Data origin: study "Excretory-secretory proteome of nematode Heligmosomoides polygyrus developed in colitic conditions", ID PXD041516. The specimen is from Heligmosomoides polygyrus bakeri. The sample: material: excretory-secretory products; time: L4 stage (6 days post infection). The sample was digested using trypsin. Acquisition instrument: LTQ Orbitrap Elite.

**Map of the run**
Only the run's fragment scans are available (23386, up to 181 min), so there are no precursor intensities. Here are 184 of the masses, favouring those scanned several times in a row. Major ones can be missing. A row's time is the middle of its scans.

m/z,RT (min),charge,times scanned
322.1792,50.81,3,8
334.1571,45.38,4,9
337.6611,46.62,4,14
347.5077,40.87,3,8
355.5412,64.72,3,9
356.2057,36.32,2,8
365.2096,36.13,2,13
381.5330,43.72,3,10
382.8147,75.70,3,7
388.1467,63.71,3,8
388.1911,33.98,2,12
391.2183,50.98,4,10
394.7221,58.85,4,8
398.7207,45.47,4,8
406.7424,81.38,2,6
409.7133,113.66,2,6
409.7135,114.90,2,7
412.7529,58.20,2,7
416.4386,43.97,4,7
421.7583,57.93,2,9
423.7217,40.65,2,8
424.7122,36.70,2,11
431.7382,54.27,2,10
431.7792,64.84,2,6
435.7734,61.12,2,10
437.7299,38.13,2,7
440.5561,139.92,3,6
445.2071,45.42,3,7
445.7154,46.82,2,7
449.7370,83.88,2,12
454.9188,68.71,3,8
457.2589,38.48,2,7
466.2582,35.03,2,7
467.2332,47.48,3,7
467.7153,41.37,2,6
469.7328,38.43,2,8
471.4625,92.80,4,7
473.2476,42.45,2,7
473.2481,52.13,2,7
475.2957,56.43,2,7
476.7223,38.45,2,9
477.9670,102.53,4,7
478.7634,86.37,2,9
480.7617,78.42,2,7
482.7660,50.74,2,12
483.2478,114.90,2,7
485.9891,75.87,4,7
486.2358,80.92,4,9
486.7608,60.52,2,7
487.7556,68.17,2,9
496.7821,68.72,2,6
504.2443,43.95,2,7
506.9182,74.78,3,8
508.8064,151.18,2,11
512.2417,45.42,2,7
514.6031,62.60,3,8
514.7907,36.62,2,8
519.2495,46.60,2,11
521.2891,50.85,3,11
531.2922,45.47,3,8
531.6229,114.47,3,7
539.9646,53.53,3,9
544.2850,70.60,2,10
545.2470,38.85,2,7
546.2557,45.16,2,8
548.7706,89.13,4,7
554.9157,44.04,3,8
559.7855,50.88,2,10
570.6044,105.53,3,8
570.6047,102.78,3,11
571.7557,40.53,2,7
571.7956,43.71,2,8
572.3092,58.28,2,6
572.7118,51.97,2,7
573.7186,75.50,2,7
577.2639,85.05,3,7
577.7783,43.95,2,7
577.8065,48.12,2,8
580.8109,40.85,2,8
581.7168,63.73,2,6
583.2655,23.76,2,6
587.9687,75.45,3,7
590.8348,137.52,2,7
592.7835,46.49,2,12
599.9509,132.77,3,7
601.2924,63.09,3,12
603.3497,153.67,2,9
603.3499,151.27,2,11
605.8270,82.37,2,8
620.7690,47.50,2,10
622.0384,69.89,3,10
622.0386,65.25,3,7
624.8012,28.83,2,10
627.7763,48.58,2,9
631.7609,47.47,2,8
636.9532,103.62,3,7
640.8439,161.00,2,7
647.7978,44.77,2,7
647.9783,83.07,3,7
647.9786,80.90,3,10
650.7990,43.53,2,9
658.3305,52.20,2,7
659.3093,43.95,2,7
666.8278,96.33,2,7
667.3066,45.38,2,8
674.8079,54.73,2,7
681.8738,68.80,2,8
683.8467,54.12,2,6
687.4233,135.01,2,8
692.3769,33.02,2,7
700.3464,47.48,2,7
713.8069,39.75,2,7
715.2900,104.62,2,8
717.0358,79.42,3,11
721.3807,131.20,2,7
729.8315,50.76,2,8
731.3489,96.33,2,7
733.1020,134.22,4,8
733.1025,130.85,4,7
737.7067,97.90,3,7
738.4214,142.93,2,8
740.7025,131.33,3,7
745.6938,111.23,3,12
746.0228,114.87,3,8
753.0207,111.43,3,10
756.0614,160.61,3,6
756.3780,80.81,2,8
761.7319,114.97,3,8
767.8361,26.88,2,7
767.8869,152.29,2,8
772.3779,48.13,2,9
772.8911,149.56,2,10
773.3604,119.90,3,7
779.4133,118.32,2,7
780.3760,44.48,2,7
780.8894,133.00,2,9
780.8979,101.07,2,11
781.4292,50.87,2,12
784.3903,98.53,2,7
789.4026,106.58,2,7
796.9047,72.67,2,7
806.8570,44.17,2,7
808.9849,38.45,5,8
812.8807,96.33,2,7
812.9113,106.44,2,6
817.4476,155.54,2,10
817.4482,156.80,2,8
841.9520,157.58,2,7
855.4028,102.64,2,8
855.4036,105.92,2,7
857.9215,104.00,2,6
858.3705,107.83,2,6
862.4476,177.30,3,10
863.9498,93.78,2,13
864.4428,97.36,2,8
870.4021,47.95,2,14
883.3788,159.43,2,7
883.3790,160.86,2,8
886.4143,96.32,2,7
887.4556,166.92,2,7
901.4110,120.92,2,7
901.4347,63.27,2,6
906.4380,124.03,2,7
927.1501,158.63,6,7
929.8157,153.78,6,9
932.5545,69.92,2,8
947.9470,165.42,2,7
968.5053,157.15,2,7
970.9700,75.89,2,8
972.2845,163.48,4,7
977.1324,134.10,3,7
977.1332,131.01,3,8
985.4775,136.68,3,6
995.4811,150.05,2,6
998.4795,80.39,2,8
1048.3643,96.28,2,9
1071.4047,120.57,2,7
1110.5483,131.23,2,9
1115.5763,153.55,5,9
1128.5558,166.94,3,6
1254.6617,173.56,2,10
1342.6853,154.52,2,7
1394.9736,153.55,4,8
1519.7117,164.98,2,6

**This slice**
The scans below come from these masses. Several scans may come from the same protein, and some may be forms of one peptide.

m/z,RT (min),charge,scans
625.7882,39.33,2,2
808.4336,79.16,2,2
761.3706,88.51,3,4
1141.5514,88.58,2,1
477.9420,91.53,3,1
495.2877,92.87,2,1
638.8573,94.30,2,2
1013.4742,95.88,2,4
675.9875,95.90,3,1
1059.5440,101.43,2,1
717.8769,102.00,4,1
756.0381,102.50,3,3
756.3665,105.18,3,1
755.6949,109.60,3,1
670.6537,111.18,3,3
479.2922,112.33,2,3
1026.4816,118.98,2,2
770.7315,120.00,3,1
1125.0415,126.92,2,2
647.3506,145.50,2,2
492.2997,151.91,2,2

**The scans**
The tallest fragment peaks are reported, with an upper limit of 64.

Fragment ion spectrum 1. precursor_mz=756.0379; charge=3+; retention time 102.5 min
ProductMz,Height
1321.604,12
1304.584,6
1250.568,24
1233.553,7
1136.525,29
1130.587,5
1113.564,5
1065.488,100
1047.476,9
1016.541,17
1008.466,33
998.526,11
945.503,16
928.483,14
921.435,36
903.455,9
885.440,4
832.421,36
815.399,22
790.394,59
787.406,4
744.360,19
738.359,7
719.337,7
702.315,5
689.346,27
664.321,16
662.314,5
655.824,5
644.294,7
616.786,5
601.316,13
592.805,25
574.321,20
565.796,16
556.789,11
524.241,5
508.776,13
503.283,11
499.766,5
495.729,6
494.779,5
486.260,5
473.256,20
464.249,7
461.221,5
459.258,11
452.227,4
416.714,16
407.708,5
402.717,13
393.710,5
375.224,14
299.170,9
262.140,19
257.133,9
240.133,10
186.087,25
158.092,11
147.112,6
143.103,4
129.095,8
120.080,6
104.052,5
Rank 1: QKEFEGLLANAGSMTDAQIDK (confidence 99%)
Peak assignments: [(104.052, "immonium M"), (120.080, "b2-H2O 2+"), (147.112, "y1"), (158.092, "internal-AN-CO"), (186.087, "internal-AN"), (240.133, "b2-NH3"), (262.140, "y2"), (299.170, "internal-LAN"), (375.224, "y3"), (407.708, "b7-H2O 2+"), (416.714, "b7 2+"), (461.221, "y8 2+"), (464.249, "b8-H2O 2+"), (473.256, "b8 2+"), (486.260, "y4-NH3"), (495.729, "y9-H2O 2+"), (499.766, "b9-H2O 2+"), (503.283, "y4"), (508.776, "b9 2+"), (524.241, "y10-H2O 2+"), (556.789, "b10-H2O 2+"), (565.796, "b10 2+"), (574.321, "y5"), (592.805, "b11-NH3 2+"), (601.316, "b11 2+"), (616.786, "y12-H2O 2+"), (662.314, "b5"), (689.346, "y6"), (702.315, "b6-NH3"), (719.337, "b6"), (790.394, "y7"), (815.399, "b7-NH3"), (832.421, "b7"), (921.435, "y8"), (928.483, "b8-NH3"), (945.503, "b8"), (998.526, "b9-H2O"), (1008.466, "y9"), (1016.541, "b9"), (1047.476, "y10-H2O"), (1065.488, "y10"), (1113.564, "b10-NH3"), (1130.587, "b10"), (1136.525, "y11"), (1250.568, "y12"), (1304.584, "y13-NH3"), (1321.604, "y13")]

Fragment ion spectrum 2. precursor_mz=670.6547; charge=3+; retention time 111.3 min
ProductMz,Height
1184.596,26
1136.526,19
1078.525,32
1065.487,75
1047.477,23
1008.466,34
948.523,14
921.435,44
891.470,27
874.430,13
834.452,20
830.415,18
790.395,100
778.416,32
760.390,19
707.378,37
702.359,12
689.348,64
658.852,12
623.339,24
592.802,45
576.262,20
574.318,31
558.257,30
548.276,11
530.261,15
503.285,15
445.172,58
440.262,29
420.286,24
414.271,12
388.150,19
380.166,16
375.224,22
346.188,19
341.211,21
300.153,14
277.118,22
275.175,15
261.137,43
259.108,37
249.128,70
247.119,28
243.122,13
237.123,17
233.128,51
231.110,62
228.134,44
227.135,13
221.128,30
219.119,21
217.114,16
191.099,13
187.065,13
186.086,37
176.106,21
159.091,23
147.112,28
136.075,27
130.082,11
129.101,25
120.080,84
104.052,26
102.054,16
Relative to scan 1, this peptide measures about 256.15 Da lighter. Shared peaks include that scan's y3, y4, y5, y7, y8, y9, y10 and y11. Shifted by that mass: that scan's b7 to 576.262 (b5 here), b8 to 689.348 (b6 here), b9 to 760.390 (b7 here), b10 to 874.430 (b8 here).
Rank 1: EFEGLLANAGSMTDAQIDK (confidence 99%)
Peak assignments: [(102.054, "a1"), (104.052, "immonium M"), (120.080, "immonium F"), (129.101, "y1-H2O"), (147.112, "y1"), (186.086, "internal-AN"), (259.108, "b2-H2O"), (277.118, "b2"), (300.153, "internal-EGL"), (375.224, "y3"), (388.150, "b3-H2O"), (445.172, "b4-H2O"), (503.285, "y4"), (548.276, "a5"), (558.257, "b5-H2O"), (574.318, "y5"), (576.262, "b5"), (689.348, "b6"), (760.390, "b7"), (790.395, "y7"), (874.430, "b8"), (921.435, "y8"), (1008.466, "y9"), (1047.477, "y10-H2O"), (1065.487, "y10"), (1136.526, "y11")]

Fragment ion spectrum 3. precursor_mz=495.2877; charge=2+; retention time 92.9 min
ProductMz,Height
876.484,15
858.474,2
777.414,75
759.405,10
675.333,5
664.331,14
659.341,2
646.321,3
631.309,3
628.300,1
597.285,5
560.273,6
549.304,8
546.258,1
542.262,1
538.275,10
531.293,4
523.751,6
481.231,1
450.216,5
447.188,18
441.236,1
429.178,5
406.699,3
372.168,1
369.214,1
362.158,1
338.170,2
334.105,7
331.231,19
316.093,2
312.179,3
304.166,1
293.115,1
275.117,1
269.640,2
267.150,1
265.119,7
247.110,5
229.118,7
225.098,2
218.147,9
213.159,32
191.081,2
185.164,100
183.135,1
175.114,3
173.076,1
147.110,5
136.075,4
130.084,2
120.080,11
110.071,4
Rank 1: LVLDW(diox)IAK (confidence 90%)
Peak assignments: [(130.084, "y1-NH3"), (185.164, "a2"), (213.159, "b2"), (229.118, "internal-LD"), (331.231, "y3"), (334.105, "internal-DW(diox)"), (447.188, "internal-LDW(diox)"), (531.293, "y4-H2O"), (546.258, "internal-VLDW(diox)"), (549.304, "y4"), (560.273, "internal-LDW(diox)I"), (646.321, "y5-H2O"), (659.341, "b5"), (664.331, "y5"), (759.405, "y6-H2O"), (777.414, "y6"), (858.474, "y7-H2O"), (876.484, "y7")]

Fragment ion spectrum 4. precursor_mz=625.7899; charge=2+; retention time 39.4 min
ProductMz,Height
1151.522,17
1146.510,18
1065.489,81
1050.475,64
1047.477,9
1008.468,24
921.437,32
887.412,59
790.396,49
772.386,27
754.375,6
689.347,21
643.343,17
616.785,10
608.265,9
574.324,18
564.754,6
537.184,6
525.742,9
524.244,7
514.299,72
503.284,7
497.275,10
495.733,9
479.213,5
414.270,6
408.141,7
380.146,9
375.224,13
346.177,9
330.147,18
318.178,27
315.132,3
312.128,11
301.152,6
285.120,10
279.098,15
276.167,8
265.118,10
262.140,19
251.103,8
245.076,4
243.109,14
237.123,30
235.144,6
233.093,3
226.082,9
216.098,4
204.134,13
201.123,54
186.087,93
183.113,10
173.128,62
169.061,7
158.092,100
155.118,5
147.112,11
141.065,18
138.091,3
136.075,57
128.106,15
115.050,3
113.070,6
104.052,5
Compared with scan 2, the neutral mass is about 759.38 Da lighter. The peaks in common include scan 2's y1, y3, y4, y5, y7, y8, y9 and y10.
Rank 1: NAGSMTDAQIDK (confidence 99%)
Peak assignments: [(104.052, "immonium M"), (147.112, "y1"), (158.092, "a2"), (169.061, "b2-NH3"), (186.087, "b2"), (216.098, "internal-AGS"), (226.082, "b3-NH3"), (233.093, "internal-MT"), (243.109, "b3"), (262.140, "y2"), (312.128, "b4-H2O"), (315.132, "internal-DAQ"), (375.224, "y3"), (495.733, "y9-H2O 2+"), (503.284, "y4"), (524.244, "y10-H2O 2+"), (574.324, "y5"), (616.785, "precursor-H2O 2+"), (689.347, "y6"), (772.386, "y7-H2O"), (790.396, "y7"), (921.437, "y8"), (1008.468, "y9"), (1047.477, "y10-H2O"), (1065.489, "y10")]

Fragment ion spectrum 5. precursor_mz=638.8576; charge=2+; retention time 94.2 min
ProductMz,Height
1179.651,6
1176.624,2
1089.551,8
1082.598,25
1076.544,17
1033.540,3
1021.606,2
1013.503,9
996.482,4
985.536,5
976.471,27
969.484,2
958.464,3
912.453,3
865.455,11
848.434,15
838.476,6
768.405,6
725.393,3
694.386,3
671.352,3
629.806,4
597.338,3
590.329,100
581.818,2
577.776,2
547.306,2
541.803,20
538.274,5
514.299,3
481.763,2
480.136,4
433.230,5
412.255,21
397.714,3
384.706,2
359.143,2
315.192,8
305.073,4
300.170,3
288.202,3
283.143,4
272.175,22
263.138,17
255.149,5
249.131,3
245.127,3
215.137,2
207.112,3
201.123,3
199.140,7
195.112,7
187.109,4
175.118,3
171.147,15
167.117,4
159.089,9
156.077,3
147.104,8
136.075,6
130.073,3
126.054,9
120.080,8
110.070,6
Rank 1: PPPFLQNAPPAK (confidence 99%)
Peak assignments: [(120.080, "immonium F"), (167.117, "a2"), (195.112, "b2"), (201.123, "y2-NH3"), (245.127, "internal-PF"), (412.255, "y4"), (541.803, "y10 2+"), (581.818, "y11-NH3 2+"), (590.329, "y11 2+"), (597.338, "y6"), (671.352, "internal-PFLQNA"), (725.393, "y7"), (838.476, "y8"), (848.434, "b8-NH3"), (865.455, "b8"), (985.536, "y9"), (1082.598, "y10"), (1179.651, "y11")]

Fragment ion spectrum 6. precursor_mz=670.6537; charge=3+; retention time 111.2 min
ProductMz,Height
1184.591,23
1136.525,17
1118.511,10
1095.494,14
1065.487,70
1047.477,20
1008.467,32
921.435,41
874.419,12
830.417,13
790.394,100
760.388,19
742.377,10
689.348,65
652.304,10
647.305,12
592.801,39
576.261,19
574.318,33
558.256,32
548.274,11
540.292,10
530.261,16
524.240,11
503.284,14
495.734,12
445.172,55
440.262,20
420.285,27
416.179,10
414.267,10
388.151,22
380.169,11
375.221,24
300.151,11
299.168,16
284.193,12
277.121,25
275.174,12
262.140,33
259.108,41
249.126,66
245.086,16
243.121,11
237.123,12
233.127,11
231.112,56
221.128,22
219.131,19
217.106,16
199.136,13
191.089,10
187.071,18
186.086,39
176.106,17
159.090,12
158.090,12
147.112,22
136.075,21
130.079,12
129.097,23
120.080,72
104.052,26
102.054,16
Same precursor as scan 2 and at about the same time. The peaks in common include scan 2's y3, y4, y5, y7, y8, y9, y10 and y11.
Rank 1: EFEGLLANAGSMTDAQIDK (confidence 99%)
Peak assignments: [(102.054, "a1"), (104.052, "immonium M"), (120.080, "immonium F"), (147.112, "y1"), (186.086, "internal-AN"), (187.071, "internal-EG"), (249.126, "a2"), (259.108, "b2-H2O"), (262.140, "y2"), (277.121, "b2"), (375.221, "y3"), (388.151, "b3-H2O"), (416.179, "internal-TDAQ"), (445.172, "b4-H2O"), (495.734, "y9-H2O 2+"), (503.284, "y4"), (524.240, "y10-H2O 2+"), (548.274, "a5"), (558.256, "b5-H2O"), (574.318, "y5"), (576.261, "b5"), (652.304, "y13-H2O 2+"), (689.348, "b6"), (742.377, "b7-H2O"), (760.388, "b7"), (790.394, "y7"), (874.419, "b8"), (921.435, "y8"), (1008.467, "y9"), (1047.477, "y10-H2O"), (1065.487, "y10"), (1118.511, "y11-H2O"), (1136.525, "y11")]

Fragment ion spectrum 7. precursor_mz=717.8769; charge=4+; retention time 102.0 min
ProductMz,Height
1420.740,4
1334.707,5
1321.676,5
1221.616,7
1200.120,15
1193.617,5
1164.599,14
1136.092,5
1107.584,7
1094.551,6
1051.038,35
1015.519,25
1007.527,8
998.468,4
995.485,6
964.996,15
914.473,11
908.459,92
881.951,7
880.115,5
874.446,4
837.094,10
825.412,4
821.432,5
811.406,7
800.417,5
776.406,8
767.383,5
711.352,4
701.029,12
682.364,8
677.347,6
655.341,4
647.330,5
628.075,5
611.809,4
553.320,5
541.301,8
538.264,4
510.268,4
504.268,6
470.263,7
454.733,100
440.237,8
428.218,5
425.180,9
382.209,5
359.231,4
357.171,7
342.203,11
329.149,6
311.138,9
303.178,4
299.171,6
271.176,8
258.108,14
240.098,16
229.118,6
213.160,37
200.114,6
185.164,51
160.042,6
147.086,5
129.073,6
Rank 1: IVEQAGGIATTGEGHILDVVPEEIHQR (confidence 99%)
Peak assignments: [(185.164, "a2"), (213.160, "b2"), (229.118, "internal-VE"), (240.098, "internal-EQ-H2O"), (258.108, "internal-EQ"), (299.171, "internal-AGGI"), (303.178, "y2"), (311.138, "internal-EQA-H2O"), (329.149, "internal-EQA"), (342.203, "b3"), (440.237, "y3"), (454.733, "y7 2+"), (470.263, "b4"), (504.268, "y8 2+"), (541.301, "b5"), (553.320, "y4"), (655.341, "b7"), (677.347, "y18 3+"), (682.364, "y5"), (701.029, "y19 3+"), (711.352, "b15 2+"), (800.417, "y23 3+"), (811.406, "y6"), (821.432, "y14 2+"), (881.951, "b18 2+"), (908.459, "y7"), (914.473, "y16 2+"), (964.996, "y17 2+"), (1007.527, "y8"), (1015.519, "y18 2+"), (1051.038, "y19 2+"), (1107.584, "y20 2+"), (1136.092, "y21 2+"), (1164.599, "y22 2+"), (1200.120, "y23 2+"), (1221.616, "y10"), (1334.707, "y11")]

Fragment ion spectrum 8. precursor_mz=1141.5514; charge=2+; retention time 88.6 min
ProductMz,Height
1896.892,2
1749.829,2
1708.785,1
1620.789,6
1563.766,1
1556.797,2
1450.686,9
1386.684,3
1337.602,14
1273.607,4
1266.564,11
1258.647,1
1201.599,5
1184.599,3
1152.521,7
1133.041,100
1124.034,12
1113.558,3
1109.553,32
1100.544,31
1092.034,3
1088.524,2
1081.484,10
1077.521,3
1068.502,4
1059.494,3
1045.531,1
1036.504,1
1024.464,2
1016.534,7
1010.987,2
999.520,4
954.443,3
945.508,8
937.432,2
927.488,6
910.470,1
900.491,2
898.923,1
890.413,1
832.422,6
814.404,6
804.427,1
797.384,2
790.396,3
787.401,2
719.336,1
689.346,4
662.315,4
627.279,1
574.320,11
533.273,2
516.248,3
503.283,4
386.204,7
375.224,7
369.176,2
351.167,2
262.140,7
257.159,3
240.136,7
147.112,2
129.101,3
Against scan 1, the neutral mass is about 16.00 Da heavier. The peaks in common include scan 1's b9, y1, y2, y3, y4, y5, y6 and y7. Moved by the same mass: scan 1's y8 to 937.432, y9 to 1024.464, y10 to 1081.484, y11 to 1152.521, y12 to 1266.564.
Rank 1: QKEFEGLLANAGSM(ox)TDAQIDK (confidence 99%)
Peak assignments: [(129.101, "y1-H2O"), (147.112, "y1"), (240.136, "b2-NH3"), (257.159, "b2"), (262.140, "y2"), (369.176, "b3-NH3"), (375.224, "y3"), (386.204, "b3"), (503.283, "y4"), (516.248, "b4-NH3"), (533.273, "b4"), (574.320, "y5"), (662.315, "b5"), (689.346, "y6"), (719.336, "b6"), (790.396, "y7"), (797.384, "b15 2+"), (804.427, "a7"), (814.404, "b7-H2O"), (832.422, "b7"), (890.413, "b17 2+"), (927.488, "b8-H2O"), (937.432, "y8"), (945.508, "b8"), (954.443, "b18 2+"), (999.520, "b9-NH3"), (1010.987, "b19 2+"), (1016.534, "b9"), (1024.464, "y9"), (1045.531, "y20-CH4SO 2+"), (1059.494, "b20-H2O 2+"), (1068.502, "b20 2+"), (1077.521, "y20 2+"), (1081.484, "y10"), (1088.524, "y11-CH4SO"), (1109.553, "precursor-CH4SO 2+"), (1113.558, "b10-NH3"), (1133.041, "precursor-NH3 2+"), (1152.521, "y11"), (1184.599, "b11-NH3"), (1258.647, "b12"), (1266.564, "y12"), (1273.607, "y13-CH4SO"), (1337.602, "y13"), (1386.684, "y14-CH4SO"), (1450.686, "y14"), (1556.797, "y16-CH4SO"), (1563.766, "y15"), (1620.789, "y16"), (1708.785, "b16"), (1749.829, "y17"), (1896.892, "y18")]

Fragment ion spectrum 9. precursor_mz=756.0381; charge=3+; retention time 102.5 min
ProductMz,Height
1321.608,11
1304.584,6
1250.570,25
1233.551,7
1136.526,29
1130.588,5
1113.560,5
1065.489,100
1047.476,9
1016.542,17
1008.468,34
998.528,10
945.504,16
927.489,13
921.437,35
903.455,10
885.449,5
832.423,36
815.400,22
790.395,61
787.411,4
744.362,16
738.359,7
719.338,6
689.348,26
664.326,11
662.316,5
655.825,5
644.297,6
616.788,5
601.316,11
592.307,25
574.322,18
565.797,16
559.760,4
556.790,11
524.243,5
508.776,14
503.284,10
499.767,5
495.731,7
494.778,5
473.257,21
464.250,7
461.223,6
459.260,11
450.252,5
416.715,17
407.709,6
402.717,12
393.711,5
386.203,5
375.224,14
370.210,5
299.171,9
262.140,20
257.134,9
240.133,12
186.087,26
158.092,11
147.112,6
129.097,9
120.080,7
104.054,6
The same precursor as scan 1 and at about the same time. Shared peaks include scan 1's y7, y8, y8 2+, y9, y10, y11, y12 and y13.
Rank 1: QKEFEGLLANAGSMTDAQIDK (confidence 99%)
Peak assignments: [(104.054, "immonium M"), (120.080, "b2-H2O 2+"), (147.112, "y1"), (158.092, "internal-AN-CO"), (186.087, "internal-AN"), (240.133, "b2-NH3"), (262.140, "y2"), (299.171, "internal-LAN"), (370.210, "internal-LANA"), (375.224, "y3"), (386.203, "b3"), (407.709, "b7-H2O 2+"), (416.715, "b7 2+"), (461.223, "y8 2+"), (464.250, "b8-H2O 2+"), (473.257, "b8 2+"), (495.731, "y9-H2O 2+"), (499.767, "b9-H2O 2+"), (503.284, "y4"), (508.776, "b9 2+"), (524.243, "y10-H2O 2+"), (556.790, "b10-H2O 2+"), (559.760, "y11-H2O 2+"), (565.797, "b10 2+"), (574.322, "y5"), (592.307, "b11-H2O 2+"), (601.316, "b11 2+"), (616.788, "y12-H2O 2+"), (662.316, "b5"), (689.348, "y6"), (719.338, "b6"), (790.395, "y7"), (815.400, "b7-NH3"), (832.423, "b7"), (921.437, "y8"), (927.489, "b8-H2O"), (945.504, "b8"), (998.528, "b9-H2O"), (1008.468, "y9"), (1016.542, "b9"), (1047.476, "y10-H2O"), (1065.489, "y10"), (1113.560, "b10-NH3"), (1130.588, "b10"), (1136.526, "y11"), (1233.551, "y12-NH3"), (1250.570, "y12"), (1304.584, "y13-NH3"), (1321.608, "y13")]

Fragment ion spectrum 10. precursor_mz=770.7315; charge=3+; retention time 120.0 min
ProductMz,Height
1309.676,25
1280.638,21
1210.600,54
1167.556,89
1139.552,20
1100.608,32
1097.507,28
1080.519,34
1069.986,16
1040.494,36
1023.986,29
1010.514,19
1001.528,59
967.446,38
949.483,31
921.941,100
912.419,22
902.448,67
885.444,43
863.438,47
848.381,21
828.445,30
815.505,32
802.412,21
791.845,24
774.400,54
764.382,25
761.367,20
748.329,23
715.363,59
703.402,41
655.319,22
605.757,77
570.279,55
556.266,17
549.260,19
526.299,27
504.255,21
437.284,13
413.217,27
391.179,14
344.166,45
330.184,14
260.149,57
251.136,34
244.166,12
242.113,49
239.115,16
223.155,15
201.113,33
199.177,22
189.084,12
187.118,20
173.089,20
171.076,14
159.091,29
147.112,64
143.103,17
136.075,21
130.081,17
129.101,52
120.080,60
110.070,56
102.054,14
Rank 1: VLHNNGEVFEAVVQAAQLDEK (confidence 98%)
Peak assignments: [(102.054, "immonium E"), (110.070, "immonium H"), (120.080, "immonium F"), (147.112, "y1"), (391.179, "y3"), (570.279, "b10 2+"), (655.319, "b12 2+"), (715.363, "y13-H2O 2+"), (764.382, "b7"), (774.400, "y7"), (863.438, "b8"), (885.444, "y8-NH3"), (902.448, "y8"), (1001.528, "y9"), (1010.514, "b9"), (1040.494, "y19-H2O 2+"), (1100.608, "y10"), (1139.552, "b10"), (1210.600, "b11"), (1309.676, "b12")]

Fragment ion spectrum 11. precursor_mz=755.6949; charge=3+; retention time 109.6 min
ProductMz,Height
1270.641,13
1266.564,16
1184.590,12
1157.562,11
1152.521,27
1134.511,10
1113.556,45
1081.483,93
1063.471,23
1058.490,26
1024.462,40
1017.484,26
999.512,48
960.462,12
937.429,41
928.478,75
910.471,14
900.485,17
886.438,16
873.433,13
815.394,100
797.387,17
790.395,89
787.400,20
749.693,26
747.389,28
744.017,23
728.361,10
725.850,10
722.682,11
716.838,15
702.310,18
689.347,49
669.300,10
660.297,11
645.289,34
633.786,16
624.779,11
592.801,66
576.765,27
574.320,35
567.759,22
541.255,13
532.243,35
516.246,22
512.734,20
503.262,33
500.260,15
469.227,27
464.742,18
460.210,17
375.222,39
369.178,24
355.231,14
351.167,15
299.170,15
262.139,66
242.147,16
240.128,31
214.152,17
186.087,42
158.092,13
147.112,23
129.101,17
Compared with scan 8, this peptide measures about 17.03 Da lighter. Shared peaks include that scan's y5, y6, y7, y8, y9, y10, y11 and y12. Shifted by that mass: scan 8's b3 to 369.178, b4 to 516.246, b5 to 645.289, b6 to 702.310, b7 to 815.394.
Rank 1: (pyro)-QKEFEGLLANAGSM(ox)TDAQIDK (confidence 99%)
Peak assignments: [(129.101, "y1-H2O"), (147.112, "y1"), (158.092, "internal-AN-CO"), (186.087, "internal-AN"), (262.139, "y2"), (299.170, "internal-LAN"), (351.167, "b3-H2O"), (355.231, "internal-GLLA"), (369.178, "b3"), (375.222, "y3"), (460.210, "y8-H2O 2+"), (464.742, "b8 2+"), (500.260, "b9 2+"), (512.734, "y9 2+"), (516.246, "b4"), (532.243, "y10-H2O 2+"), (567.759, "y11-H2O 2+"), (574.320, "y5"), (576.765, "y11 2+"), (592.801, "b11 2+"), (624.779, "y12-H2O 2+"), (633.786, "y12 2+"), (645.289, "b5"), (660.297, "y13-H2O 2+"), (669.300, "y13 2+"), (689.347, "y6"), (702.310, "b6"), (716.838, "y14-H2O 2+"), (725.850, "y14 2+"), (749.693, "precursor-H2O 3+"), (787.400, "a7"), (790.395, "y7"), (797.387, "b7-H2O"), (815.394, "b7"), (873.433, "y8-CH4SO"), (900.485, "a8"), (910.471, "b8-H2O"), (928.478, "b8"), (937.429, "y8"), (960.462, "y9-CH4SO"), (999.512, "b9"), (1017.484, "y10-CH4SO"), (1024.462, "y9"), (1063.471, "y10-H2O"), (1081.483, "y10"), (1113.556, "b10"), (1134.511, "y11-H2O"), (1152.521, "y11"), (1184.590, "b11"), (1266.564, "y12")]

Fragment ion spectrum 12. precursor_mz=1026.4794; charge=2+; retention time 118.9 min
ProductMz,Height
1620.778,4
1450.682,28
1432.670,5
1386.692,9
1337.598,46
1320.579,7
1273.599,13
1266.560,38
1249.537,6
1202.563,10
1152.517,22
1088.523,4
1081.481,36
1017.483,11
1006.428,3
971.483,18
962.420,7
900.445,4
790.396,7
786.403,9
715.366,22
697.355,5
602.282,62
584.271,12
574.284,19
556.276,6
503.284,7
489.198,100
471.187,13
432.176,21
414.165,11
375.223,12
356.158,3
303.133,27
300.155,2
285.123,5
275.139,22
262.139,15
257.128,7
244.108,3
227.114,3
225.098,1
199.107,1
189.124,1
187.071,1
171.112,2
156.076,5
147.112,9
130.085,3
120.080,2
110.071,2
Compared with scan 2, this peptide measures about 42.00 Da heavier. The peaks in common include scan 2's y1, y3, y4 and y7.
Rank 1: (+26)-EFEGLLANAGSM(ox)TDAQIDK (confidence 80%)
Peak assignments: [(120.080, "immonium F"), (130.085, "y1-NH3"), (147.112, "y1"), (171.112, "internal-GL"), (187.071, "internal-EG"), (262.139, "y2"), (275.139, "a2"), (285.123, "b2-H2O"), (300.155, "internal-EGL"), (303.133, "b2"), (375.223, "y3"), (414.165, "b3-H2O"), (432.176, "b3"), (471.187, "b4-H2O"), (489.198, "b4"), (503.284, "y4"), (574.284, "a5"), (584.271, "b5-H2O"), (602.282, "b5"), (697.355, "b6-H2O"), (715.366, "b6"), (786.403, "b7"), (790.396, "y7"), (900.445, "b8"), (971.483, "b9"), (1017.483, "precursor-H2O 2+"), (1081.481, "y10"), (1088.523, "y11-CH4SO"), (1152.517, "y11"), (1202.563, "y12-CH4SO"), (1249.537, "y12-NH3"), (1266.560, "y12"), (1273.599, "y13-CH4SO"), (1320.579, "y13-NH3"), (1337.598, "y13"), (1386.692, "y14-CH4SO"), (1432.670, "y14-H2O"), (1450.682, "y14"), (1620.778, "y16")]

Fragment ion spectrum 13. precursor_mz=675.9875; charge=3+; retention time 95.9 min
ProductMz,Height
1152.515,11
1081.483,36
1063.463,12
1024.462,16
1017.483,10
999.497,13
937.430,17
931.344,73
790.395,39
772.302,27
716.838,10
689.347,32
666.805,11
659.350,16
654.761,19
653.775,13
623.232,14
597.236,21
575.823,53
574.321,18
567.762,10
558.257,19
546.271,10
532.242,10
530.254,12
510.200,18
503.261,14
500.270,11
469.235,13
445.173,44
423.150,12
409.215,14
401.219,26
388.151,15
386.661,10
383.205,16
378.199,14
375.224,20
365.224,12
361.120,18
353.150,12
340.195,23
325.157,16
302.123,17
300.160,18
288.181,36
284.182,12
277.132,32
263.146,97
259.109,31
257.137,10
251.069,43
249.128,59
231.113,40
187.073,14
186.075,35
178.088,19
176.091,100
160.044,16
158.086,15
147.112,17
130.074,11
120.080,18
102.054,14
Against scan 2, the neutral mass is about 16.00 Da heavier. Shared peaks include that scan's b6, y1, y3, y5 and y7. Shifted by that mass: scan 2's y8 to 937.430, y9 to 1024.462, y10 to 1081.483, y11 to 1152.515.
Rank 1: EFEGLLANAGSM(ox)TDAQIDK (confidence 99%)
Peak assignments: [(102.054, "a1"), (120.080, "immonium F"), (147.112, "y1"), (259.109, "b2-H2O"), (375.224, "y3"), (388.151, "b3-H2O"), (445.173, "b4-H2O"), (532.242, "y10-H2O 2+"), (558.257, "b5-H2O"), (567.762, "y11-H2O 2+"), (574.321, "y5"), (689.347, "b6"), (716.838, "y14-H2O 2+"), (790.395, "y7"), (937.430, "y8"), (1017.483, "y10-CH4SO"), (1024.462, "y9"), (1063.463, "y10-H2O"), (1081.483, "y10"), (1152.515, "y11")]

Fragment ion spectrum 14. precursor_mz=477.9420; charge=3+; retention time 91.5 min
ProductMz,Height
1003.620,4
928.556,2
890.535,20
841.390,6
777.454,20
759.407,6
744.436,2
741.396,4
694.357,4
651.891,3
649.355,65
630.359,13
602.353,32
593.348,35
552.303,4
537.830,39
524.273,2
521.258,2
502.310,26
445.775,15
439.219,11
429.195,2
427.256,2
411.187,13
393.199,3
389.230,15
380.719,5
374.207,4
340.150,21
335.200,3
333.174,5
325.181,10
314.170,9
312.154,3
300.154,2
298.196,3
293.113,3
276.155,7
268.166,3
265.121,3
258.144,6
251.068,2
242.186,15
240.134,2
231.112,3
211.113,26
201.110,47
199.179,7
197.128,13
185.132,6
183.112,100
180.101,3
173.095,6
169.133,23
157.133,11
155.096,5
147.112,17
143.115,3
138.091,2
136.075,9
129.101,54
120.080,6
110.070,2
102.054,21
Rank 1: EVEAILKPIYEK (confidence 99%)
Peak assignments: [(102.054, "a1"), (129.101, "y1-H2O"), (136.075, "immonium Y"), (147.112, "y1"), (242.186, "internal-LK"), (258.144, "y2-H2O"), (276.155, "y2"), (293.113, "internal-YE"), (300.154, "internal-VEA"), (314.170, "internal-EAI"), (325.181, "y5 2+"), (340.150, "b3-H2O"), (374.207, "internal-PIY"), (380.719, "y6-NH3 2+"), (389.230, "y6 2+"), (411.187, "b4-H2O"), (427.256, "internal-EAIL"), (429.195, "b4"), (439.219, "y3"), (445.775, "y7 2+"), (502.310, "y8 2+"), (524.273, "b5-H2O"), (537.830, "y9 2+"), (552.303, "y4"), (593.348, "y10-H2O 2+"), (602.353, "y10 2+"), (649.355, "y5"), (651.891, "y11 2+"), (777.454, "y6"), (890.535, "y7"), (1003.620, "y8")]

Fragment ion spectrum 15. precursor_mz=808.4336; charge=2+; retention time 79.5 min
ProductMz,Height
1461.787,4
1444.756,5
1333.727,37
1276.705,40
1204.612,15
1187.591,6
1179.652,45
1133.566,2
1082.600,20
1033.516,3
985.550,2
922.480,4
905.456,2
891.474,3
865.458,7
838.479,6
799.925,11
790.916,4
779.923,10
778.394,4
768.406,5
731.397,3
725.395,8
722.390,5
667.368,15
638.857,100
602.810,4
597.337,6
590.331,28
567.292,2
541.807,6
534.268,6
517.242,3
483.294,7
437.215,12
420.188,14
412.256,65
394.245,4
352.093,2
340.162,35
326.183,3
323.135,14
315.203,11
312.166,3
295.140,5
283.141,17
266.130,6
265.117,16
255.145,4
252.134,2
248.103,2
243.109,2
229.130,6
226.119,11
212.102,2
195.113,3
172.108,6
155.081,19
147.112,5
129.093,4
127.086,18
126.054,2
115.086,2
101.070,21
Against scan 5, the neutral mass is about 339.15 Da heavier. Recurring here: scan 5's y6, y7, y8, y9, y10, y10 2+, y11 and y11 2+. Shifted by that mass: scan 5's b2 to 534.268 (b6 here), b8 to 1204.612 (b12 here).
Rank 1: GPQGPPPFLQNAPPAK (confidence 99%)
Peak assignments: [(101.070, "immonium Q"), (127.086, "a2"), (147.112, "y1"), (155.081, "b2"), (195.113, "internal-PP"), (226.119, "internal-PQ"), (243.109, "internal-QN"), (252.134, "internal-GPP"), (255.145, "a3"), (283.141, "b3"), (312.166, "a4"), (315.203, "y3"), (323.135, "b4-NH3"), (340.162, "b4"), (394.245, "y4-H2O"), (412.256, "y4"), (420.188, "b5-NH3"), (437.215, "b5"), (483.294, "y5"), (517.242, "b6-NH3"), (534.268, "b6"), (541.807, "y10 2+"), (590.331, "y11 2+"), (597.337, "y6"), (638.857, "y12 2+"), (667.368, "y13 2+"), (725.395, "y7"), (731.397, "y14 2+"), (778.394, "b8"), (779.923, "y15 2+"), (799.925, "precursor-NH3 2+"), (838.479, "y8"), (891.474, "b9"), (985.550, "y9"), (1082.600, "y10"), (1133.566, "b11"), (1179.652, "y11"), (1187.591, "b12-NH3"), (1204.612, "b12"), (1276.705, "y12"), (1333.727, "y13"), (1444.756, "y14-NH3"), (1461.787, "y14")]

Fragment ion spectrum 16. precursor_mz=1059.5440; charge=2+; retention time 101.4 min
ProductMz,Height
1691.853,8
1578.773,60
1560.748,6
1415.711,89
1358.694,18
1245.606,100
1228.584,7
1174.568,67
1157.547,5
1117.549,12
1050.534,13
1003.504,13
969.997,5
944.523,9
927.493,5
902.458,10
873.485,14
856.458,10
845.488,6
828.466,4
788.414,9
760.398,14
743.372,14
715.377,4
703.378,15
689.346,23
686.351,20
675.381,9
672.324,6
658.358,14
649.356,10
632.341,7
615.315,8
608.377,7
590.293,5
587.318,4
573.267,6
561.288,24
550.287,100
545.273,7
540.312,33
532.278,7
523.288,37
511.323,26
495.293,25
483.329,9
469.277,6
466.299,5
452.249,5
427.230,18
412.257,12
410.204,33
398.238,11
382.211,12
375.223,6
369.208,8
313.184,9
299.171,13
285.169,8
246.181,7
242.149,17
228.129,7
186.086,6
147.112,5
Rank 1: AGLANLYGIAGNTNVQGEEVK (confidence 99%)
Peak assignments: [(147.112, "y1"), (186.086, "internal-AN"), (242.149, "b3"), (246.181, "y2"), (299.171, "internal-LAN"), (313.184, "b4"), (375.223, "y3"), (410.204, "b5-NH3"), (412.257, "internal-LANL"), (427.230, "b5"), (523.288, "b6-NH3"), (540.312, "b6"), (561.288, "y5"), (672.324, "y6-NH3"), (675.381, "a7"), (686.351, "b7-NH3"), (689.346, "y6"), (703.378, "b7"), (743.372, "b8-NH3"), (760.398, "b8"), (788.414, "y7"), (845.488, "a9"), (856.458, "b9-NH3"), (873.485, "b9"), (902.458, "y8"), (927.493, "b10-NH3"), (944.523, "b10"), (1003.504, "y9"), (1050.534, "precursor-H2O 2+"), (1117.549, "y10"), (1157.547, "y11-NH3"), (1174.568, "y11"), (1228.584, "y12-NH3"), (1245.606, "y12"), (1358.694, "y13"), (1415.711, "y14"), (1578.773, "y15"), (1691.853, "y16")]

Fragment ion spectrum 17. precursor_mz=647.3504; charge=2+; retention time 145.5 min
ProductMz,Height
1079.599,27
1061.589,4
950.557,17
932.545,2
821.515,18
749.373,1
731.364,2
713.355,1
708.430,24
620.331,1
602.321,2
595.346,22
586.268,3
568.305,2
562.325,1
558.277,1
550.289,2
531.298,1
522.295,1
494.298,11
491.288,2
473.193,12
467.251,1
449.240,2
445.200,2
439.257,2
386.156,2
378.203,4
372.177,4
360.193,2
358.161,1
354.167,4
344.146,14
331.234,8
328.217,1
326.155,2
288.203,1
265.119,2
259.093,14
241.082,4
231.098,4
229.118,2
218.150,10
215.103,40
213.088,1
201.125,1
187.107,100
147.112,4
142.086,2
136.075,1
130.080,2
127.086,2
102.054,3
Rank 1: DVEELLTYLAK (confidence 99%)
Peak assignments: [(102.054, "immonium E"), (136.075, "immonium Y"), (147.112, "y1"), (187.107, "a2"), (201.125, "y2-NH3"), (215.103, "b2"), (218.150, "y2"), (229.118, "internal-VE"), (231.098, "internal-EE-CO"), (241.082, "internal-EE-H2O"), (259.093, "internal-EE"), (265.119, "internal-TY"), (331.234, "y3"), (344.146, "b3"), (354.167, "internal-EEL-H2O"), (358.161, "internal-VEE"), (360.193, "internal-LTY-H2O"), (372.177, "internal-EEL"), (378.203, "internal-LTY"), (449.240, "internal-TYLA"), (473.193, "b4"), (491.288, "internal-LLTY"), (494.298, "y4"), (531.298, "y9-H2O 2+"), (558.277, "a5"), (586.268, "b5"), (595.346, "y5"), (708.430, "y6"), (821.515, "y7"), (932.545, "y8-H2O"), (950.557, "y8"), (1061.589, "y9-H2O"), (1079.599, "y9")]

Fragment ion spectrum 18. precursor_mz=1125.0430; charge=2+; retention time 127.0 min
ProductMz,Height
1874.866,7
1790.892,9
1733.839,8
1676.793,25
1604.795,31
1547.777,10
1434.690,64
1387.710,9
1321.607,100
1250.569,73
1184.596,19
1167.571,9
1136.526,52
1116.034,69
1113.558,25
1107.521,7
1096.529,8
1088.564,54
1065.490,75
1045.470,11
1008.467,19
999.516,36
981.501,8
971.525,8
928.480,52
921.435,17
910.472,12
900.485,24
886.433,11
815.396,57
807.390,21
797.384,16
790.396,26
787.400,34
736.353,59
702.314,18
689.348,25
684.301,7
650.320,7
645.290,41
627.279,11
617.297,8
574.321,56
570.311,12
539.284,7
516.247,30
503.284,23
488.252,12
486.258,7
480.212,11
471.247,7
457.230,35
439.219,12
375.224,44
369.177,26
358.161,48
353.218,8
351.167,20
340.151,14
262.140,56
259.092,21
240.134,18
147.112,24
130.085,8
Compared with scan 11, this peptide measures about 15.99 Da lighter. Shared peaks include scan 11's b10, b11, y1, y2, y3, y5, y6 and y7. Moved by the same mass: that scan's y8 to 921.435, y9 to 1008.467, y10 to 1065.490, y11 to 1136.526, y12 to 1250.569.
Rank 1: (pyro)-QKEFEGLLANAGSMTDAQIDK (confidence 99%)
Peak assignments: [(130.085, "y1-NH3"), (147.112, "y1"), (240.134, "b2"), (262.140, "y2"), (351.167, "b3-H2O"), (369.177, "b3"), (375.224, "y3"), (486.258, "y4-NH3"), (488.252, "a4"), (503.284, "y4"), (516.247, "b4"), (574.321, "y5"), (617.297, "a5"), (627.279, "b5-H2O"), (645.290, "b5"), (684.301, "b6-H2O"), (689.348, "y6"), (702.314, "b6"), (787.400, "a7"), (790.396, "y7"), (797.384, "b7-H2O"), (815.396, "b7"), (900.485, "a8"), (910.472, "b8-H2O"), (921.435, "y8"), (928.480, "b8"), (971.525, "a9"), (981.501, "b9-H2O"), (999.516, "b9"), (1008.467, "y9"), (1065.490, "y10"), (1096.529, "b10-NH3"), (1113.558, "b10"), (1116.034, "precursor-H2O 2+"), (1136.526, "y11"), (1167.571, "b11-NH3"), (1184.596, "b11"), (1250.569, "y12"), (1321.607, "y13"), (1434.690, "y14"), (1547.777, "y15"), (1604.795, "y16"), (1733.839, "y17"), (1874.866, "b18")]
Probably co-isolated: EEVVISDSGELPLAAPFETDK, charge 2, m/z 1123.55; its peaks: b2 259.092, b3 358.161, b4 457.230, b5 570.311, y6 736.353, y7 807.390, b10 1045.470, y10 1088.564, y13 1387.710, y16 1676.793

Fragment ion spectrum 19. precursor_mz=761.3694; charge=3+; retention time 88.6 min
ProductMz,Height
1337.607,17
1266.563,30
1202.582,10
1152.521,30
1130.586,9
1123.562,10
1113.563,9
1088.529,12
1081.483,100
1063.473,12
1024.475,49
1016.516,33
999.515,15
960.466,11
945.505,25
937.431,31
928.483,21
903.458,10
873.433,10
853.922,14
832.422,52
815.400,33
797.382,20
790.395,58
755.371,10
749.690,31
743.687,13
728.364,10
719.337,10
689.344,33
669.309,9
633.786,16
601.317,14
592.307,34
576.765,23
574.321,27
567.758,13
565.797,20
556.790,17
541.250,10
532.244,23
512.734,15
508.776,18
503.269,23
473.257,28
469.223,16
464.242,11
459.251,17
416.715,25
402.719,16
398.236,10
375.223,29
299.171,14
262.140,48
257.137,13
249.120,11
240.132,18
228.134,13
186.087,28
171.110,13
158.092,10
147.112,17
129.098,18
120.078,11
The same neutral mass as scan 8, at another charge and at about the same time. Recurring here: that scan's y5, y6, y7, y8, y10, y11, y12 and y13.
Rank 1: QKEFEGLLANAGSM(ox)TDAQIDK (confidence 99%)
Peak assignments: [(120.078, "b2-H2O 2+"), (147.112, "y1"), (158.092, "internal-AN-CO"), (186.087, "internal-AN"), (240.132, "b2-NH3"), (262.140, "y2"), (299.171, "internal-LAN"), (375.223, "y3"), (416.715, "b7 2+"), (469.223, "y8 2+"), (473.257, "b8 2+"), (508.776, "b9 2+"), (512.734, "y9 2+"), (532.244, "y10-H2O 2+"), (541.250, "y10 2+"), (556.790, "b10-H2O 2+"), (565.797, "b10 2+"), (567.758, "y11-H2O 2+"), (574.321, "y5"), (576.765, "y11 2+"), (592.307, "b11-H2O 2+"), (601.317, "b11 2+"), (633.786, "y12 2+"), (669.309, "y13 2+"), (689.344, "y6"), (719.337, "b6"), (755.371, "precursor-H2O 3+"), (790.395, "y7"), (797.382, "b15 2+"), (815.400, "b7-NH3"), (832.422, "b7"), (873.433, "y8-CH4SO"), (928.483, "b8-NH3"), (937.431, "y8"), (945.505, "b8"), (960.466, "y9-CH4SO"), (999.515, "b9-NH3"), (1063.473, "y10-H2O"), (1081.483, "y10"), (1088.529, "y11-CH4SO"), (1113.563, "b10-NH3"), (1130.586, "b10"), (1152.521, "y11"), (1266.563, "y12"), (1337.607, "y13")]

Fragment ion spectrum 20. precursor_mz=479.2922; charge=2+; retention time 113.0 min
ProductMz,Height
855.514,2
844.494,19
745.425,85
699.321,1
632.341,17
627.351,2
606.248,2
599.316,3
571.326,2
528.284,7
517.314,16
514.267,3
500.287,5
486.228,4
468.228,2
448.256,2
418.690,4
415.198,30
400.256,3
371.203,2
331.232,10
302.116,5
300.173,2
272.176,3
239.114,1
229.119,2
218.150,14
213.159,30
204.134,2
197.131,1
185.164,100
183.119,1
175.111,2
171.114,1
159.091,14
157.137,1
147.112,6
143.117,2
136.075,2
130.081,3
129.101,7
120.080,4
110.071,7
Relative to scan 3, this peptide measures about 31.99 Da lighter. The peaks in common include that scan's b2 and y3. Moved by the same mass: scan 3's b5 to 627.351, y4 to 517.314, y5 to 632.341, y6 to 745.425, y7 to 844.494.
Rank 1: LVLDWIAK (confidence 99%)
Peak assignments: [(129.101, "y1-H2O"), (147.112, "y1"), (159.091, "immonium W"), (185.164, "a2"), (213.159, "b2"), (218.150, "y2"), (229.119, "internal-LD"), (272.176, "internal-WI-CO"), (300.173, "internal-WI"), (302.116, "internal-DW"), (331.232, "y3"), (415.198, "internal-LDW"), (500.287, "y4-NH3"), (514.267, "internal-VLDW"), (517.314, "y4"), (528.284, "internal-LDWI"), (627.351, "b5"), (632.341, "y5"), (745.425, "y6"), (844.494, "y7")]

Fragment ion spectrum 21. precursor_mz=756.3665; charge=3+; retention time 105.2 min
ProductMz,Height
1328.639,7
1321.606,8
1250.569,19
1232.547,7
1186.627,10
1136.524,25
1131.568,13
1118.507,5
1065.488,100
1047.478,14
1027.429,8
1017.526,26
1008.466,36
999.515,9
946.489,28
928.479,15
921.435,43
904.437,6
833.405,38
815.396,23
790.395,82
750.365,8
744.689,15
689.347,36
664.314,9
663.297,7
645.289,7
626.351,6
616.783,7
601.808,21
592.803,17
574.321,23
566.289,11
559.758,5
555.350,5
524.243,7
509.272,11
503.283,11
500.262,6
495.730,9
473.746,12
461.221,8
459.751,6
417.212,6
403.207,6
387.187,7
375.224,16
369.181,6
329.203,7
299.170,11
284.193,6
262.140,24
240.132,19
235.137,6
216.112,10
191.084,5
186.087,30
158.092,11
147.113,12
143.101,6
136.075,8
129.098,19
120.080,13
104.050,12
Relative to scan 9, this peptide measures about 0.99 Da heavier. Recurring here: that scan's y7, y8, y8 2+, y9, y10, y11, y12 and y13. Shifted by that mass, divided by the ion's charge: scan 9's b3 to 387.187, b5 to 663.297, b7 to 833.405, b8 to 946.489, b8 2+ to 473.746.
Rank 1: Q(deam)KEFEGLLANAGSMTDAQIDK (confidence 99%)
Peak assignments: [(120.080, "immonium F"), (147.113, "y1"), (158.092, "internal-AN-CO"), (186.087, "internal-AN"), (240.132, "b2-H2O"), (262.140, "y2"), (299.170, "internal-LAN"), (369.181, "b3-H2O"), (375.224, "y3"), (387.187, "b3"), (461.221, "y8 2+"), (473.746, "b8 2+"), (495.730, "y9-H2O 2+"), (500.262, "b9-H2O 2+"), (503.283, "y4"), (509.272, "b9 2+"), (524.243, "y10-H2O 2+"), (559.758, "y11-H2O 2+"), (566.289, "b10 2+"), (574.321, "y5"), (592.803, "b11-H2O 2+"), (601.808, "b11 2+"), (616.783, "y12-H2O 2+"), (645.289, "b5-H2O"), (663.297, "b5"), (689.347, "y6"), (750.365, "precursor-H2O 3+"), (790.395, "y7"), (815.396, "b7-H2O"), (833.405, "b7"), (921.435, "y8"), (928.479, "b8-H2O"), (946.489, "b8"), (999.515, "b9-H2O"), (1008.466, "y9"), (1017.526, "b9"), (1047.478, "y10-H2O"), (1065.488, "y10"), (1118.507, "y11-H2O"), (1131.568, "b10"), (1136.524, "y11"), (1232.547, "y12-H2O"), (1250.569, "y12"), (1321.606, "y13"), (1328.639, "b13-H2O")]

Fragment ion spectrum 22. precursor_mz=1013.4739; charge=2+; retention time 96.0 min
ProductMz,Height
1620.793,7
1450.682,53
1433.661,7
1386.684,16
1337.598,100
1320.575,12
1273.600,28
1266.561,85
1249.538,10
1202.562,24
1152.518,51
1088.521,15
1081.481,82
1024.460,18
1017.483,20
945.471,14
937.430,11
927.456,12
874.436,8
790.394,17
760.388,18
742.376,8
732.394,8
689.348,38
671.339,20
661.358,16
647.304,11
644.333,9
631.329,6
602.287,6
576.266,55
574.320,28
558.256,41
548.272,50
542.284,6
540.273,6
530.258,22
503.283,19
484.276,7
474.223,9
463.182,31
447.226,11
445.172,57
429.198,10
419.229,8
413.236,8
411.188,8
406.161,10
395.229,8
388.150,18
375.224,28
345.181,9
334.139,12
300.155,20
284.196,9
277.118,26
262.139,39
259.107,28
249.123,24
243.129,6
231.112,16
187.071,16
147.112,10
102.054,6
The same neutral mass as scan 13, in a different charge state and at about the same time. The peaks in common include scan 13's y1, y3, y5, y7, y8, y9, y10 and y11.
Rank 1: EFEGLLANAGSM(ox)TDAQIDK (confidence 99%)
Peak assignments: [(102.054, "a1"), (147.112, "y1"), (187.071, "internal-EG"), (249.123, "a2"), (259.107, "b2-H2O"), (262.139, "y2"), (277.118, "b2"), (284.196, "internal-GLL"), (300.155, "internal-EGL"), (334.139, "internal-FEG"), (375.224, "y3"), (388.150, "b3-H2O"), (406.161, "b3"), (413.236, "internal-EGLL"), (445.172, "b4-H2O"), (447.226, "internal-FEGL"), (463.182, "b4"), (503.283, "y4"), (548.272, "a5"), (558.256, "b5-H2O"), (574.320, "y5"), (576.266, "b5"), (661.358, "a6"), (671.339, "b6-H2O"), (689.348, "b6"), (732.394, "a7"), (742.376, "b7-H2O"), (760.388, "b7"), (790.394, "y7"), (874.436, "b8"), (927.456, "b9-H2O"), (937.430, "y8"), (945.471, "b9"), (1017.483, "y10-CH4SO"), (1024.460, "y9"), (1081.481, "y10"), (1088.521, "y11-CH4SO"), (1152.518, "y11"), (1202.562, "y12-CH4SO"), (1249.538, "y12-NH3"), (1266.561, "y12"), (1273.600, "y13-CH4SO"), (1320.575, "b13-NH3"), (1337.598, "b13"), (1386.684, "y14-CH4SO"), (1433.661, "y14-NH3"), (1450.682, "y14"), (1620.793, "y16")]

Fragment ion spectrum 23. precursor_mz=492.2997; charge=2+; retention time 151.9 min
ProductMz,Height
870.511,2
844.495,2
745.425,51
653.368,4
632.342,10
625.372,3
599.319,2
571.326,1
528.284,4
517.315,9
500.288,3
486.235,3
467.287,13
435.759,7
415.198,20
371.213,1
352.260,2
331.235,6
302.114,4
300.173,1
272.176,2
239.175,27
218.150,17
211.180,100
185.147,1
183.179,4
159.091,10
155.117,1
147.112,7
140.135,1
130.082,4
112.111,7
Compared with scan 20, the neutral mass is about 26.01 Da heavier. Recurring here: that scan's y1, y2, y3, y4, y5, y6 and y7. Moved by the same mass: scan 20's b2 to 239.175, b5 to 653.368.
Rank 1: (+26)-LVLDWIAK (confidence 85%)
Peak assignments: [(112.111, "a1"), (147.112, "y1"), (159.091, "immonium W"), (211.180, "a2"), (218.150, "y2"), (239.175, "b2"), (272.176, "internal-WI-CO"), (300.173, "internal-WI"), (302.114, "internal-DW"), (331.235, "y3"), (352.260, "b3"), (415.198, "internal-LDW"), (467.287, "b4"), (486.235, "internal-DWIA"), (500.288, "y4-NH3"), (517.315, "y4"), (528.284, "internal-LDWI"), (625.372, "a5"), (632.342, "y5"), (653.368, "b5"), (745.425, "y6"), (844.495, "y7")]

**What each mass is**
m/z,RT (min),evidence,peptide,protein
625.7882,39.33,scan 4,NAGSMTDAQIDK,DUF148 domain-containing protein (A0A183GNC2)
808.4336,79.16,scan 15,GPQGPPPFLQNAPPAK,DUF148 domain-containing protein (A0A183GNC2)
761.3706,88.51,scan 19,QKEFEGLLANAGSM(ox)TDAQIDK,DUF148 domain-containing protein (A0A183GNC2)
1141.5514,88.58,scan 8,QKEFEGLLANAGSM(ox)TDAQIDK,DUF148 domain-containing protein (A0A183GNC2)
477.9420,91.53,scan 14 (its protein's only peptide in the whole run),EVEAILKPIYEK,DUF4440 domain-containing protein (A0A183FHZ5) (rests on one peptide)
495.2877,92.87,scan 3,LVLDW(diox)IAK,DUF148 domain-containing protein (A0A183GNC2)
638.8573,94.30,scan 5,PPPFLQNAPPAK,DUF148 domain-containing protein (A0A183GNC2)
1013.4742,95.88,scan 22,EFEGLLANAGSM(ox)TDAQIDK,DUF148 domain-containing protein (A0A183GNC2)
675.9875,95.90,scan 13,EFEGLLANAGSM(ox)TDAQIDK,DUF148 domain-containing protein (A0A183GNC2)
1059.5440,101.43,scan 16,AGLANLYGIAGNTNVQGEEVK,fructose-bisphosphatase (A0A3P8BJH0)
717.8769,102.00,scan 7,IVEQAGGIATTGEGHILDVVPEEIHQR,fructose-bisphosphatase (A0A3P8BJH0)
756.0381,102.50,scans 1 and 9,QKEFEGLLANAGSMTDAQIDK,DUF148 domain-containing protein (A0A183GNC2)
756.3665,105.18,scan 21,Q(deam)KEFEGLLANAGSMTDAQIDK,DUF148 domain-containing protein (A0A183GNC2)
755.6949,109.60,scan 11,(pyro)-QKEFEGLLANAGSM(ox)TDAQIDK,DUF148 domain-containing protein (A0A183GNC2)
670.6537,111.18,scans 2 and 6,EFEGLLANAGSMTDAQIDK,DUF148 domain-containing protein (A0A183GNC2)
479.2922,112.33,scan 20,LVLDWIAK,DUF148 domain-containing protein (A0A183GNC2)
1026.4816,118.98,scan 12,(+26)-EFEGLLANAGSM(ox)TDAQIDK (uncertain),"DUF148 domain-containing protein (A0A183GNC2), if the peptide is right"
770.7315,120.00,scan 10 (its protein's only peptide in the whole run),VLHNNGEVFEAVVQAAQLDEK,HEAT repeat protein (A0A3P8E686) (rests on one peptide)
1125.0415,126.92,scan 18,(pyro)-QKEFEGLLANAGSMTDAQIDK,DUF148 domain-containing protein (A0A183GNC2)
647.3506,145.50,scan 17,DVEELLTYLAK,fructose-bisphosphatase (A0A3P8BJH0)
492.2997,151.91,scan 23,(+26)-LVLDWIAK,DUF148 domain-containing protein (A0A183GNC2)

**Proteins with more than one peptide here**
- Scans 1, 2, 3, 4, 5, 6, 8, 9, 11, 13, 15, 18, 19, 20, 21, 22 and 23: 6 peptides of DUF148 domain-containing protein (HPBE_LOCUS24191, A0A183GNC2). These scans cover residues 18-62 of its 146 residues. Scan 12 may belong here too.
- Scans 7, 16 and 17: 3 peptides of fructose-bisphosphatase (HPBE_LOCUS16300, A0A3P8BJH0). These scans cover residues 10-30, 206-232 and 242-252 of its 255 residues.